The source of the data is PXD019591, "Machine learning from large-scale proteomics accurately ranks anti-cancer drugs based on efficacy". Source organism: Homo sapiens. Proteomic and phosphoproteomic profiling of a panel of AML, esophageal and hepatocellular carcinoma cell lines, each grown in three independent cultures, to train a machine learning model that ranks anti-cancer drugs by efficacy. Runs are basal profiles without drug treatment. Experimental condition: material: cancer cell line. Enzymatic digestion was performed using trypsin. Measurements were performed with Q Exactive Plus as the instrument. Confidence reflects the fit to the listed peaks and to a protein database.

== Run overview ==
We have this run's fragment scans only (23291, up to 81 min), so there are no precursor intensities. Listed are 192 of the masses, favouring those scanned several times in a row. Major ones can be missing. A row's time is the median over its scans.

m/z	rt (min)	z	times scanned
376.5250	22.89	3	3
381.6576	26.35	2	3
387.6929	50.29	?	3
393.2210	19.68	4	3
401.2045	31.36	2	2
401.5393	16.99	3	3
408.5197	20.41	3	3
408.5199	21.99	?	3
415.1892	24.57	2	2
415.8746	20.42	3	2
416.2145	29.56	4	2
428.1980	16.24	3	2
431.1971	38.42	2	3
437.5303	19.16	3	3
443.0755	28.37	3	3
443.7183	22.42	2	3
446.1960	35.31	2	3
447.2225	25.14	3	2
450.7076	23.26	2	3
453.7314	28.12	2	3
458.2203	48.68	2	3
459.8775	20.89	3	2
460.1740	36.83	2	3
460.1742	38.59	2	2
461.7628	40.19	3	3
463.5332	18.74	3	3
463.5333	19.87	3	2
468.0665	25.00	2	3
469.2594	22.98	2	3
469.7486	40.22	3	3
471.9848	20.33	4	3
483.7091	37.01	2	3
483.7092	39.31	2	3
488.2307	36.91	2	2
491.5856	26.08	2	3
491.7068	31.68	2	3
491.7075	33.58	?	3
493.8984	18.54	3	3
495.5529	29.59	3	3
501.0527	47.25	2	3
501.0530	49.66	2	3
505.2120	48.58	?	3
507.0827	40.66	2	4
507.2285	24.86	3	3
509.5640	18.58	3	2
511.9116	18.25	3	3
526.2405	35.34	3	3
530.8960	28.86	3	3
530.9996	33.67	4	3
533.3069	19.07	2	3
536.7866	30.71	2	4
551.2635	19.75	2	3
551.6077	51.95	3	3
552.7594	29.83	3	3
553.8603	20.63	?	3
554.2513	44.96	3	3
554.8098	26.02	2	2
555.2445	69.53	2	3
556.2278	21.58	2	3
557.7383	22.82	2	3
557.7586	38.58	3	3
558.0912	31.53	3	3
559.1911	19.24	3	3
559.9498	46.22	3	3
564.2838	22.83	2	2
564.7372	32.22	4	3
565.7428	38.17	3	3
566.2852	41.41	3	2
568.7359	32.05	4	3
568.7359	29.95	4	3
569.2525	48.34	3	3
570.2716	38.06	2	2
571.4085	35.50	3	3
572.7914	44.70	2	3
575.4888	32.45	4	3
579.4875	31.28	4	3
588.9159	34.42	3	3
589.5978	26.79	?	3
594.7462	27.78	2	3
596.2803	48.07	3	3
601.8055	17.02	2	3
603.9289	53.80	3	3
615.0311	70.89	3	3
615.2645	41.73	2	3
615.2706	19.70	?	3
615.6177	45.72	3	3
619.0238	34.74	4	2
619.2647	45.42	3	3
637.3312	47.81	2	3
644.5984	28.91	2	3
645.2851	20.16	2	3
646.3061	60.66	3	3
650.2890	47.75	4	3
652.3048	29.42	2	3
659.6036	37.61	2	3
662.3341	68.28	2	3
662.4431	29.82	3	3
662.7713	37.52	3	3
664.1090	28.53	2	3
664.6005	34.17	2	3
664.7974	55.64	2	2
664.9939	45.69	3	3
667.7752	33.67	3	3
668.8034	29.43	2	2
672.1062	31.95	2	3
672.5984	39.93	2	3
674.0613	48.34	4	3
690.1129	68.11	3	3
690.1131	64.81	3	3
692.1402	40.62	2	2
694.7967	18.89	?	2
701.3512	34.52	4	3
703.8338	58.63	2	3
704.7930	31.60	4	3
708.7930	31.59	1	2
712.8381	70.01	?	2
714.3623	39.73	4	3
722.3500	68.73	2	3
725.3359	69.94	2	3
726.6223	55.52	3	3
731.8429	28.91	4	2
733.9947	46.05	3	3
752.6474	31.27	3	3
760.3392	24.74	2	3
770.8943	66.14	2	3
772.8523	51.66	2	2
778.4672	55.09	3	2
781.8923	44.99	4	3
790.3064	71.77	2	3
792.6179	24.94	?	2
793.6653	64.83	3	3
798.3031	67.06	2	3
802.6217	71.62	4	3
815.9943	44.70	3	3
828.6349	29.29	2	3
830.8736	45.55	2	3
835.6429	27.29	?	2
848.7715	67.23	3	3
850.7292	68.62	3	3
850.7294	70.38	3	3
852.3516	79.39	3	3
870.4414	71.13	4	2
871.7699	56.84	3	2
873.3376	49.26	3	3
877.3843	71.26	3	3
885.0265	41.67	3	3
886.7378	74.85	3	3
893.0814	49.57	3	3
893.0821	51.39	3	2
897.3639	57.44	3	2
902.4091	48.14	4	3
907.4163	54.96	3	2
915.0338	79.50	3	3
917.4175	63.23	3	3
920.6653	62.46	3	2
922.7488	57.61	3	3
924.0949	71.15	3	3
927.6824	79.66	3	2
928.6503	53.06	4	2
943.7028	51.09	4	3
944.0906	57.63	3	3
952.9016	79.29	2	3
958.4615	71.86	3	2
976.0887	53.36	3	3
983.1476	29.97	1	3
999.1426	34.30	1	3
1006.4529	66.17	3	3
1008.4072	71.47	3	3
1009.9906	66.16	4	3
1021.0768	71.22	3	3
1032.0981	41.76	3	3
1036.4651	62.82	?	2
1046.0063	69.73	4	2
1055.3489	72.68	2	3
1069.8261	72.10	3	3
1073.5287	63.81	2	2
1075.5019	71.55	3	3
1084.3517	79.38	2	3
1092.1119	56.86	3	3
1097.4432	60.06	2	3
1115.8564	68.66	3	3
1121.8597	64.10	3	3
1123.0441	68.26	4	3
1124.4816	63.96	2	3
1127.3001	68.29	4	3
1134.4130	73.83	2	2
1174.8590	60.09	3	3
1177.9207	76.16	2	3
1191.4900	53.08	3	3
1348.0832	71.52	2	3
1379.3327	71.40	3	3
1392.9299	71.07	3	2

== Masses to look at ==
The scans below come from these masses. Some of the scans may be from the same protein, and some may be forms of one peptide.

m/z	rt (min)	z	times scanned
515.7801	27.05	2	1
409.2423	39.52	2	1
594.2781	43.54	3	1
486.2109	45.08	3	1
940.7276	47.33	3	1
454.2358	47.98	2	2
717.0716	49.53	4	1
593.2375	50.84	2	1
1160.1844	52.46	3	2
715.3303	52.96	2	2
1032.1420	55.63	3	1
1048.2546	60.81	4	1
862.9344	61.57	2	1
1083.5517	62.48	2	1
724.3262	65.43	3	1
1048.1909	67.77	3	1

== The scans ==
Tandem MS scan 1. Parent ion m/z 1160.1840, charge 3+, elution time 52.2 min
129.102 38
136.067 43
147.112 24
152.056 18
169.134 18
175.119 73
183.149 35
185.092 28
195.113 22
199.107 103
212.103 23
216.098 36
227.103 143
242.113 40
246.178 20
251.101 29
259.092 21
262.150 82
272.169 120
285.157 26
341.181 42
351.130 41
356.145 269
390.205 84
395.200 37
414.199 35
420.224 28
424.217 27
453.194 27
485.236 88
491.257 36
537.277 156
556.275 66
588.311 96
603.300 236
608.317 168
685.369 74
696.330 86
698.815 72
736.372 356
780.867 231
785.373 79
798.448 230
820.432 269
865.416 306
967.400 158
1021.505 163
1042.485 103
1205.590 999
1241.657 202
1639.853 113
Sequences that fit:
1) LPPPPPQAPPEEENES(ph)EPEEPSGVEGAAFQSR (good)
Peak assignments:
y1	175.12
a2	183.15
int(PS)	185.09
int(PP)	195.11
int(PE-CO)	199.11
int(QS)	216.10
int(PE)	227.10
int(PSG)	242.11
int(EE)	259.09
y2	262.15
int(PSGV)	341.18
int(PEE)	356.15
y3	390.21
int(PPPQ)	420.22
int(PPEE)	453.19
int(PPPQA)	491.26
y4	537.28
int(PPPPQA)	588.31
y12++	603.30
y5	608.32
y7	736.37
y15++	780.87
b8	798.45
y8	865.42
y10	1021.51
y12	1205.59

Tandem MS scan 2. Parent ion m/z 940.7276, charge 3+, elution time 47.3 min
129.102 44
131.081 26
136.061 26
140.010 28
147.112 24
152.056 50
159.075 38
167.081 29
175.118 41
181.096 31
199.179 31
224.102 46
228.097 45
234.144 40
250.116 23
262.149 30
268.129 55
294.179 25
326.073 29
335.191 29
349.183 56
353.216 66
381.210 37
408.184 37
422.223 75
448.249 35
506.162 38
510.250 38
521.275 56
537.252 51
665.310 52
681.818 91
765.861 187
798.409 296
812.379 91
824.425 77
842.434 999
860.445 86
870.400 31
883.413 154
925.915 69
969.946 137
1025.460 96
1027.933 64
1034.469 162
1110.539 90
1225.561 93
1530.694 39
Sequences that fit:
1) SAS(ph)PTIEAQGTS(ph)PAHDNIAFQDSTSK (fair)
2) SAS(ph)PTIEAQGT(ph)SPAHDNIAFQDSTSK (speculative)
These differ only in where the modification sits.
Peak assignments, taking the likeliest candidate:
y1-H2O	129.10
a2	131.08
y1	147.11
b2	159.08
b3-H3PO4	228.10
y2	234.14
b3	326.07
y3	335.19
y4	422.22
b5-H2O	506.16
y5	537.25
y6	665.31
y12++	681.82
y14++	765.86
y7	812.38
y8	883.41
y19++	1027.93
y10	1110.54
y11	1225.56
y14	1530.69

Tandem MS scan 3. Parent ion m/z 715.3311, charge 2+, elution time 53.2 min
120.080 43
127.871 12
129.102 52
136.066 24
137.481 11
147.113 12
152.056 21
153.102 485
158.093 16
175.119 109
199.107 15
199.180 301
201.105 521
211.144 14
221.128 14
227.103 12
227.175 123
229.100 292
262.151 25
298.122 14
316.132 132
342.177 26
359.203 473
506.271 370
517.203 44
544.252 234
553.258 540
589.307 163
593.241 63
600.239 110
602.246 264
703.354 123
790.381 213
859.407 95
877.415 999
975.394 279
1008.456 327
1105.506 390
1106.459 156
Sequences that fit:
1) LLPMSSNT(ph)FPSR (good)
2) LLPMSS(ph)NTFPSR (speculative)
These differ only in where the modification sits.
Peak assignments, taking the likeliest candidate:
immonium F	120.08
y1-NH3	158.09
y1	175.12
a2	199.18
int(PM-CO)	201.11
int(LP)	211.14
b2	227.18
int(PM)	229.10
y2	262.15
int(PMS-H2O)	298.12
int(PMS)	316.13
y3-NH3	342.18
y3	359.20
y4	506.27
int(PMSSN)	517.20
y10-H3PO4++	553.26
y5-H3PO4	589.31
y10-H2O++	593.24
y10++	602.25
y6-H3PO4	703.35
y7-H3PO4	790.38
y8-H3PO4	877.42
y8	975.39
y9-H3PO4	1008.46
y10-H3PO4	1105.51

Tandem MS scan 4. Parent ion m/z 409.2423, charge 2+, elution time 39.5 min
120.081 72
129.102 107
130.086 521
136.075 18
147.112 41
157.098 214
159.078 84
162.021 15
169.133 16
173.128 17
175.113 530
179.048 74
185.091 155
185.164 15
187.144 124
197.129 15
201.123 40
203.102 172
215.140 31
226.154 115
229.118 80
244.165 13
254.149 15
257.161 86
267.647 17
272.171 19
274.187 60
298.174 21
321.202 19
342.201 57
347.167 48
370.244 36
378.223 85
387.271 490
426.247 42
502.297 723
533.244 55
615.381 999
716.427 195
Sequences that fit: no reliable match

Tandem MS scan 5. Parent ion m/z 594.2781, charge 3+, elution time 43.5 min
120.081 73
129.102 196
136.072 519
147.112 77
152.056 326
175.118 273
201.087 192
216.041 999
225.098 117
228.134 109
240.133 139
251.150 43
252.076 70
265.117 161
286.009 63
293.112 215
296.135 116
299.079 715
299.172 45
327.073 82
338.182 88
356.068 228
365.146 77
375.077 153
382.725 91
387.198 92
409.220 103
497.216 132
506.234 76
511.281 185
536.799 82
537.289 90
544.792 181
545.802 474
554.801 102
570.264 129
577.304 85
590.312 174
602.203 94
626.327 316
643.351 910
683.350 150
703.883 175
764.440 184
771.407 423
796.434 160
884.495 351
Sequences that fit:
1) Y(ph)MNLASHIQPGTVNR (firm)
Peak assignments:
y1	175.12
a1	216.04
int(SH)	225.10
int(NL)	228.13
int(HI)	251.15
int(ASH)	296.14
int(NLA)	299.17
int(SHI)	338.18
b2	375.08
int(LASH)	409.22
y9++	511.28
y10++	554.80
y11++	590.31
b4	602.20
y6-NH3	626.33
y6	643.35
y13++	703.88
y7	771.41
y8	884.50

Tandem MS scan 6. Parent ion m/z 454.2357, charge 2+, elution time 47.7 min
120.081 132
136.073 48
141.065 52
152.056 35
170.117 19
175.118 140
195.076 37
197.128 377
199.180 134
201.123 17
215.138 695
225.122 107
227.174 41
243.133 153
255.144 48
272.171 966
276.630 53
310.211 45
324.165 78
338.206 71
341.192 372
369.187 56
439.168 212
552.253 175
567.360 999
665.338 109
Sequences that fit:
1) ELILS(ph)PR (firm)
Peak assignments:
y1	175.12
int(LI-CO)	199.18
a2	215.14
b2-H2O	225.12
int(LI)	227.17
b2	243.13
y2-NH3	255.14
y2	272.17
y4++	276.63
y5-H2O++	324.17
b3-H2O	338.21
y3-H3PO4	341.19
y3	439.17
y4	552.25
y5-H3PO4	567.36
y5	665.34

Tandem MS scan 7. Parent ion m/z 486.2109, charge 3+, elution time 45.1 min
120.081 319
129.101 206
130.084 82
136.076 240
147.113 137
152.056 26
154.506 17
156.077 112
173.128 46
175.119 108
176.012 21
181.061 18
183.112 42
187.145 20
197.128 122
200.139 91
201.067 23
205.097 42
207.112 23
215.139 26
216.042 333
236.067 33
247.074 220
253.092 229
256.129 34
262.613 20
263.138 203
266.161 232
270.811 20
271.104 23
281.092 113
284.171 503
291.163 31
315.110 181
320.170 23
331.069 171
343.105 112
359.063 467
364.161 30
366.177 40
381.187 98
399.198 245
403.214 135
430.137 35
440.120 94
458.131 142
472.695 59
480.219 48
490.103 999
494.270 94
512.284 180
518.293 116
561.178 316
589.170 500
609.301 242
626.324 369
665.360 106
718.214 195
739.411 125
Sequences that fit:
1) MDY(ph)VEINIDHK (firm)
Peak assignments:
y1-H2O	129.10
y1-NH3	130.08
immonium Y	136.08
y1	147.11
immonium Y(ph)	216.04
b2	247.07
int(DH)	253.09
y2-H2O	266.16
y2	284.17
int(Y(ph)V-CO)	315.11
int(DY(ph)-CO)	331.07
int(Y(ph)V)	343.11
int(DY(ph))	359.06
int(IDH)	366.18
y3-H2O	381.19
y3	399.20
int(DY(ph)V)	458.13
int(NIDH)	480.22
b3	490.10
y4-H2O	494.27
y4	512.28
a4	561.18
b4	589.17
y5-NH3	609.30
y5	626.32
b5	718.21
y6	739.41

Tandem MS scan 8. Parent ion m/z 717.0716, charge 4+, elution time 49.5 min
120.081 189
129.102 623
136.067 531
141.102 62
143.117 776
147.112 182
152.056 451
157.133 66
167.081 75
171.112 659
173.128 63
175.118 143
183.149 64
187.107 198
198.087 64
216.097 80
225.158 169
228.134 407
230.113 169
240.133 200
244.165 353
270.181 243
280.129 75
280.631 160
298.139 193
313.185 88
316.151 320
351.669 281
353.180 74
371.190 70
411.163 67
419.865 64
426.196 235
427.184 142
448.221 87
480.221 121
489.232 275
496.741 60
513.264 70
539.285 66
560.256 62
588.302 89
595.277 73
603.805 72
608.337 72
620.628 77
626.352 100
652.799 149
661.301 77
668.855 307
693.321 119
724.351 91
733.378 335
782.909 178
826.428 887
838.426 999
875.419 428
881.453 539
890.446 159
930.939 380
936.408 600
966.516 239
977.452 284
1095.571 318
Sequences that fit:
1) HSTPHAAFQPNS(ph)QIGEEMSQNSFIK (fair)
2) HSTPHAAFQPNSQIGEEMS(ph)QNSFIK (speculative)
These differ only in where the modification sits.
Peak assignments, taking the likeliest candidate:
immonium F	120.08
y1-H2O	129.10
y1	147.11
b5++	280.63
b6++	316.15
b7++	351.67
b9-H2O++	480.22
b9++	489.23
b5	560.26
y5	608.34
b13-H3PO4++	693.32
b9	977.45

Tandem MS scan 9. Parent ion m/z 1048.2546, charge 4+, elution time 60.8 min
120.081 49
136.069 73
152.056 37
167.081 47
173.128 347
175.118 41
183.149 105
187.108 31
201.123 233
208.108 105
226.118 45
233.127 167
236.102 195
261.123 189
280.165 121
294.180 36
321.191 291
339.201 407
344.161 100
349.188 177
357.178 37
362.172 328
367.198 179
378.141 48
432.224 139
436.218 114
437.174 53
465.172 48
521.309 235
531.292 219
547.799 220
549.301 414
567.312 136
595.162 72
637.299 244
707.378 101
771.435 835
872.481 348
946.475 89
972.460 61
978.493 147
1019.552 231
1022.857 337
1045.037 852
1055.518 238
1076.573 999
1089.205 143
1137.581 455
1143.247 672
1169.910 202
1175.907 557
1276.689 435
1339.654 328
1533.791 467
Sequences that fit:
1) TVSS(ph)PIPYTPS(ph)PSSSRPISPGLSYASHTVGFTPPTSLTR (speculative)
2) TVSSPIPYTPS(ph)PSSSRPIS(ph)PGLSYASHTVGFTPPTSLTR (speculative)
3) TVSS(ph)PIPYTPSPS(ph)SSRPISPGLSYASHTVGFTPPTSLTR (speculative)
4) TVS(ph)SPIPYTPS(ph)PSSSRPISPGLSYASHTVGFTPPTSLTR (speculative)
These differ only in where the modification sits.
Peak assignments, taking the likeliest candidate:
immonium F	120.08
a2	173.13
y1	175.12
int(VS)	187.11
b2	201.12
int(PY-CO)	233.13
int(PY)	261.12
y5-H2O++	280.17
int(PYT-H2O)	344.16
b4-H3PO4	357.18
int(PYT)	362.17
int(S(ph)PI)	378.14
int(SS(ph)PI)	465.17
b6-H3PO4	567.31
y13++	707.38
y7	771.44
y8	872.48
y9	1019.55
y20++	1045.04
y30+++	1055.52
y10	1076.57
y31+++	1089.21
y33+++	1175.91
y12	1276.69
y30-H3PO4++	1533.79

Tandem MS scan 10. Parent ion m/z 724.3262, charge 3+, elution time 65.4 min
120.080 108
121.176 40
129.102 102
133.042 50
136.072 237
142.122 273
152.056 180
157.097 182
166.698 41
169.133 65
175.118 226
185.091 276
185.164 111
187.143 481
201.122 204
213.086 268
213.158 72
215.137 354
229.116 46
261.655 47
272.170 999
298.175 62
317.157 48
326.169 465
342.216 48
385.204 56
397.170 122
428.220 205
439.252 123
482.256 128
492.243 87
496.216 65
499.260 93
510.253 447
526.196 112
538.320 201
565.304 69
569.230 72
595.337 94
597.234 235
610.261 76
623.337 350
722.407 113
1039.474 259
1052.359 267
Sequences that fit:
1) LTPSPDIIVLS(ph)DNEASS(ph)PR (fair)
2) LTPSPDIIVLS(ph)DNEAS(ph)SPR (speculative)
These differ only in where the modification sits.
Peak assignments, taking the likeliest candidate:
y1	175.12
a2	187.14
b2	215.14
y2	272.17
int(PDI)	326.17
int(PSPD)	397.17
y4-H3PO4	428.22
int(PDII)	439.25
y5-H3PO4	499.26
int(PSPDI)	510.25
y4	526.20
int(PDIIV)	538.32
y10-H3PO4++	569.23
y5	597.23
int(PSPDII)	623.34

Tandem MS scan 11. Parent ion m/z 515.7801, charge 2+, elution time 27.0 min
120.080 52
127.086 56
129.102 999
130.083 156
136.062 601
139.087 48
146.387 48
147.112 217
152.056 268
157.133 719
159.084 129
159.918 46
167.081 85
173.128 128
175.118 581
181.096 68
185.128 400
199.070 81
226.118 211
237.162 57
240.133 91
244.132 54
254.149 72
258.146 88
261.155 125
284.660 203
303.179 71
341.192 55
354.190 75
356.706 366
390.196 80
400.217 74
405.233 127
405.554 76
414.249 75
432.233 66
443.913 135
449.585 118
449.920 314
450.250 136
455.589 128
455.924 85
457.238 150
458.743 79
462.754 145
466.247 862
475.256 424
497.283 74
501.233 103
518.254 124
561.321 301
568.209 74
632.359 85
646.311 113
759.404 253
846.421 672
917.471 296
Sequences that fit:
1) LASLQQENK (firm)
Peak assignments:
y1-H2O	129.10
y1	147.11
a2	157.13
b2	185.13
y2-NH3	244.13
b3-H2O	254.15
y2	261.16
y3	390.20
int(ASLQ)	400.22
int(SLQQ)	457.24
y4-NH3	501.23
y4	518.25
y5	646.31
y6	759.40
y7	846.42
y8	917.47

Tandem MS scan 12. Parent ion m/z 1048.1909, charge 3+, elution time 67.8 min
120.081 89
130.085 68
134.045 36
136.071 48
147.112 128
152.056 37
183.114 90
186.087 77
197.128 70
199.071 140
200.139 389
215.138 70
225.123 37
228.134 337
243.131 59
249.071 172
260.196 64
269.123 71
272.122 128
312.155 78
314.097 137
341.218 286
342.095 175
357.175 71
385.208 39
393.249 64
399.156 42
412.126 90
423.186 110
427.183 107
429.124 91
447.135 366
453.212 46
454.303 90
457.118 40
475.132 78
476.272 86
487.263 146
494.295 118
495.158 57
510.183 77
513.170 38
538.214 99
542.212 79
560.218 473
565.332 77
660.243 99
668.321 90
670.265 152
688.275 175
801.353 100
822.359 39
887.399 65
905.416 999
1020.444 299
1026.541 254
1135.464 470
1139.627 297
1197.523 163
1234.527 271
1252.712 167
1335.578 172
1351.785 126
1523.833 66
Sequences that fit:
1) NIILEEGKEILVGDVGQTVDDPY(ph)ATFVK (firm)
Peak assignments:
immonium F	120.08
y1-NH3	130.09
y1	147.11
int(GQ)	186.09
y3++	197.13
a2	200.14
b2	228.13
int(VGD)	272.12
b3	341.22
int(LVGD)	385.21
y3	393.25
int(PY(ph)A)	412.13
int(VDDP)	427.18
y7++	453.21
b4	454.30
y4	494.30
int(PY(ph)AT)	513.17
y5	565.33
int(PY(ph)ATF)	660.24
y7-H2O	887.40
y7	905.42
y8	1020.44
b9	1026.54
y9	1135.46
b10	1139.63
y10	1234.53
b11	1252.71
y11	1335.58
b12	1351.79
b14	1523.83

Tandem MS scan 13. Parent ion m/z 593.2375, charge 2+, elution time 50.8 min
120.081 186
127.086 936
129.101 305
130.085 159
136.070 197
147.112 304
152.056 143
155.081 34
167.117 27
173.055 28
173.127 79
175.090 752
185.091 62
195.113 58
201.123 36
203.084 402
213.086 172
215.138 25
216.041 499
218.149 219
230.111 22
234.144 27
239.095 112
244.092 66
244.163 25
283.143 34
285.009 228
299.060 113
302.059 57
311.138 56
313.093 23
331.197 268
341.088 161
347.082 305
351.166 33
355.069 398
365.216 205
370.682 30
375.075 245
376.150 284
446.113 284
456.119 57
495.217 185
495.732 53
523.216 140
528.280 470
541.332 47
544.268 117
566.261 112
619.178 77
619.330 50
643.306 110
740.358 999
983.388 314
Sequences that fit:
1) AMY(ph)PDYFAK (firm)
Peak assignments:
immonium F	120.08
y1-H2O	129.10
y1-NH3	130.09
y1	147.11
a2	175.09
int(PD-CO)	185.09
y2-NH3	201.12
b2	203.08
int(PD)	213.09
immonium Y(ph)	216.04
y2	218.15
int(YF-CO)	283.14
int(YF)	311.14
int(Y(ph)P-CO)	313.09
int(Y(ph)P)	341.09
int(MY(ph)-CO)	347.08
y3	365.22
y6++	370.68
int(MY(ph))	375.08
int(PDY)	376.15
b3	446.11
int(PDYF)	523.22
y4	528.28
int(Y(ph)PDY)	619.18
y5	643.31
y6	740.36
y7	983.39

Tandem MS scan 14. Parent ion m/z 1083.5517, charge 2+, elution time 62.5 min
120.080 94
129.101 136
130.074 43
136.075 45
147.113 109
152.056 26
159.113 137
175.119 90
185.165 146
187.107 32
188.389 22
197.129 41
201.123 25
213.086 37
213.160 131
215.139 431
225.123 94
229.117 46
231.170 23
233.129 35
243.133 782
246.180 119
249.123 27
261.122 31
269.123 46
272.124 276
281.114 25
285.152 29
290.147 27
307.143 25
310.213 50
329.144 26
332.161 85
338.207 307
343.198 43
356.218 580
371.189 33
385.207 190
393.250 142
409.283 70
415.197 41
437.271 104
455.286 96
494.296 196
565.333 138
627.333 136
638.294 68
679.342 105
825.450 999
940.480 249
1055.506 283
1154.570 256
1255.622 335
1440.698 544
Relative to scan 12, this peptide measures about 976.46 Da lighter. Recurring here: that scan's y1, y3, y4 and y5.
Sequences that fit:
1) EILVGDVGQTVDDPYATFVK (firm)
Peak assignments:
immonium F	120.08
y1-H2O	129.10
immonium Y	136.08
y1	147.11
int(LV-CO)	185.17
int(TV)	201.12
int(DP)	213.09
int(LV)	213.16
a2	215.14
b2-H2O	225.12
int(PY-CO)	233.13
b2	243.13
y2	246.18
int(TF)	249.12
int(PY)	261.12
int(VGD)	272.12
int(GDVG)	329.14
int(PYA)	332.16
b3-H2O	338.21
b3	356.22
int(LVGD)	385.21
y3	393.25
b4-H2O	437.27
b4	455.29
y4	494.30
y5	565.33
b6	627.33
int(PYATFV)	679.34
y7	825.45
y8	940.48
y9	1055.51
y10	1154.57
y11	1255.62
y13	1440.70

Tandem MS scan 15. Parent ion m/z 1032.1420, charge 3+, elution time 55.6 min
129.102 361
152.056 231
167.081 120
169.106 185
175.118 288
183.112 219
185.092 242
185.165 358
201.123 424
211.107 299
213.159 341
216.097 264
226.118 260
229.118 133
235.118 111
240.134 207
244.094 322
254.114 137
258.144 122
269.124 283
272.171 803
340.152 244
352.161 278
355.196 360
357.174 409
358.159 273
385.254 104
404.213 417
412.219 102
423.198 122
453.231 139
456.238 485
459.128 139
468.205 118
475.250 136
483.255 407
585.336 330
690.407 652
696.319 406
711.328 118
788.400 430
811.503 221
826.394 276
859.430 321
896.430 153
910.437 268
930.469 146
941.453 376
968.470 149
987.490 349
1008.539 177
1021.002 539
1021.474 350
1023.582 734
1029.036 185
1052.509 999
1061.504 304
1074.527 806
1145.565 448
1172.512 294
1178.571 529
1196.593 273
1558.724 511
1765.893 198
Sequences that fit:
1) EVELNELEPEKQPMNAASGAAMS(ph)LAGAEK (good)
Peak assignments:
y1-H2O	129.10
a2	201.12
b2-H2O	211.11
int(ASG)	216.10
b2	229.12
y2-H2O	258.14
b3-H2O	340.15
int(PEK)	355.20
int(ELN)	357.17
b3	358.16
y4	404.21
b4-H2O	453.23
y5	475.25
int(PEKQ)	483.26
b6-H2O	696.32
y8-H3PO4	788.40
y9-H3PO4	859.43
y10-H3PO4	930.47
y11-H3PO4	987.49
y21-H3PO4++	1021.00
y20++	1021.47
y12-H3PO4	1074.53
y13-H3PO4	1145.57
y12	1172.51
y17-H3PO4	1558.72

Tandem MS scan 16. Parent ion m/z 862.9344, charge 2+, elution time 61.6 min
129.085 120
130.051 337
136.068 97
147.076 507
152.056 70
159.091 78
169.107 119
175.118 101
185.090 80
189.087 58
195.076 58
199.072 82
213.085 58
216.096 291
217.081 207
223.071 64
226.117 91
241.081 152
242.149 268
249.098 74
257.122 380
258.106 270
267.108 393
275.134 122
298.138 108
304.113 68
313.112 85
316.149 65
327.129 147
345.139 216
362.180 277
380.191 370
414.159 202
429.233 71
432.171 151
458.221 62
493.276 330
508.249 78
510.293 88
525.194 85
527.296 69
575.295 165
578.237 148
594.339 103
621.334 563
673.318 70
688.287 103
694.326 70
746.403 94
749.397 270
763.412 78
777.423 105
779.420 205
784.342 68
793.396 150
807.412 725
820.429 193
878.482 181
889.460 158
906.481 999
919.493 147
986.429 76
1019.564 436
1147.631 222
Sequences that fit:
1) HEILQWVLQTDSQQ (firm)
Peak assignments:
y1-NH3	130.05
y1	147.08
immonium W	159.09
int(TD-CO)	189.09
int(TD-H2O)	199.07
int(SQ)	216.10
int(TD)	217.08
int(LQ)	242.15
b2-H2O	249.10
y2-H2O	257.12
y2-NH3	258.11
b2	267.11
y2	275.13
int(TDS)	304.11
y3-NH3	345.14
b3-H2O	362.18
b3	380.19
int(QTDS)	432.17
int(LQTD)	458.22
b4	493.28
int(LQWV)	527.30
y5	578.24
b5	621.33
y6-H2O	688.29
a6	779.42
b6	807.41
a7	878.48
b7-NH3	889.46
b7	906.48
b8	1019.56
b9	1147.63

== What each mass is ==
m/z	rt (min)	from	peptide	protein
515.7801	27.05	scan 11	LASLQQENK	CCDC6
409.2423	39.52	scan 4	not assigned	-
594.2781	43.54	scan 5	Y(ph)MNLASHIQPGTVNR	GATAD2B
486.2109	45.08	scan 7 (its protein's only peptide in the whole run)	MDY(ph)VEINIDHK	HDLBP (rests on one peptide)
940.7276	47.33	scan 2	SAS(ph)PTIEAQGTS(ph)PAHDNIAFQDSTSK (site uncertain)	IRAG2
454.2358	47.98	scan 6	ELILS(ph)PR	STMN1
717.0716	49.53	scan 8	HSTPHAAFQPNS(ph)QIGEEMSQNSFIK (site uncertain)	ACIN1
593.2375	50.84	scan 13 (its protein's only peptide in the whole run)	AMY(ph)PDYFAK	NDUFB9 (rests on one peptide)
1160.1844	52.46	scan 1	LPPPPPQAPPEEENES(ph)EPEEPSGVEGAAFQSR	KDM1A
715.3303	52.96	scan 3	LLPMSSNT(ph)FPSR (site uncertain)	LCP2
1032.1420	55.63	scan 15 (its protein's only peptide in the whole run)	EVELNELEPEKQPMNAASGAAMS(ph)LAGAEK	SLC3A2 (rests on one peptide)
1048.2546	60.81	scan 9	TVSS(ph)PIPYTPS(ph)PSSSRPISPGLSYASHTVGFTPPTSLTR (only a guess)	CCDC6, if the peptide is right
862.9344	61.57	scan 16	HEILQWVLQTDSQQ	LRRC59
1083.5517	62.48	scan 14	EILVGDVGQTVDDPYATFVK	CFL1
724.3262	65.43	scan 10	LTPSPDIIVLS(ph)DNEASS(ph)PR (site uncertain)	GATAD2B
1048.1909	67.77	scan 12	NIILEEGKEILVGDVGQTVDDPY(ph)ATFVK	CFL1

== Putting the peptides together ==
- Scans 5 and 10: 2 peptides of Transcriptional repressor p66-beta (GATAD2B, Q8WXI9). These scans cover residues 119-137 and 317-331 of its 593 residues.
- Scans 12 and 14: 2 peptides of Cofilin-1 (CFL1, P23528). These scans cover residues 46-73 of its 166 residues.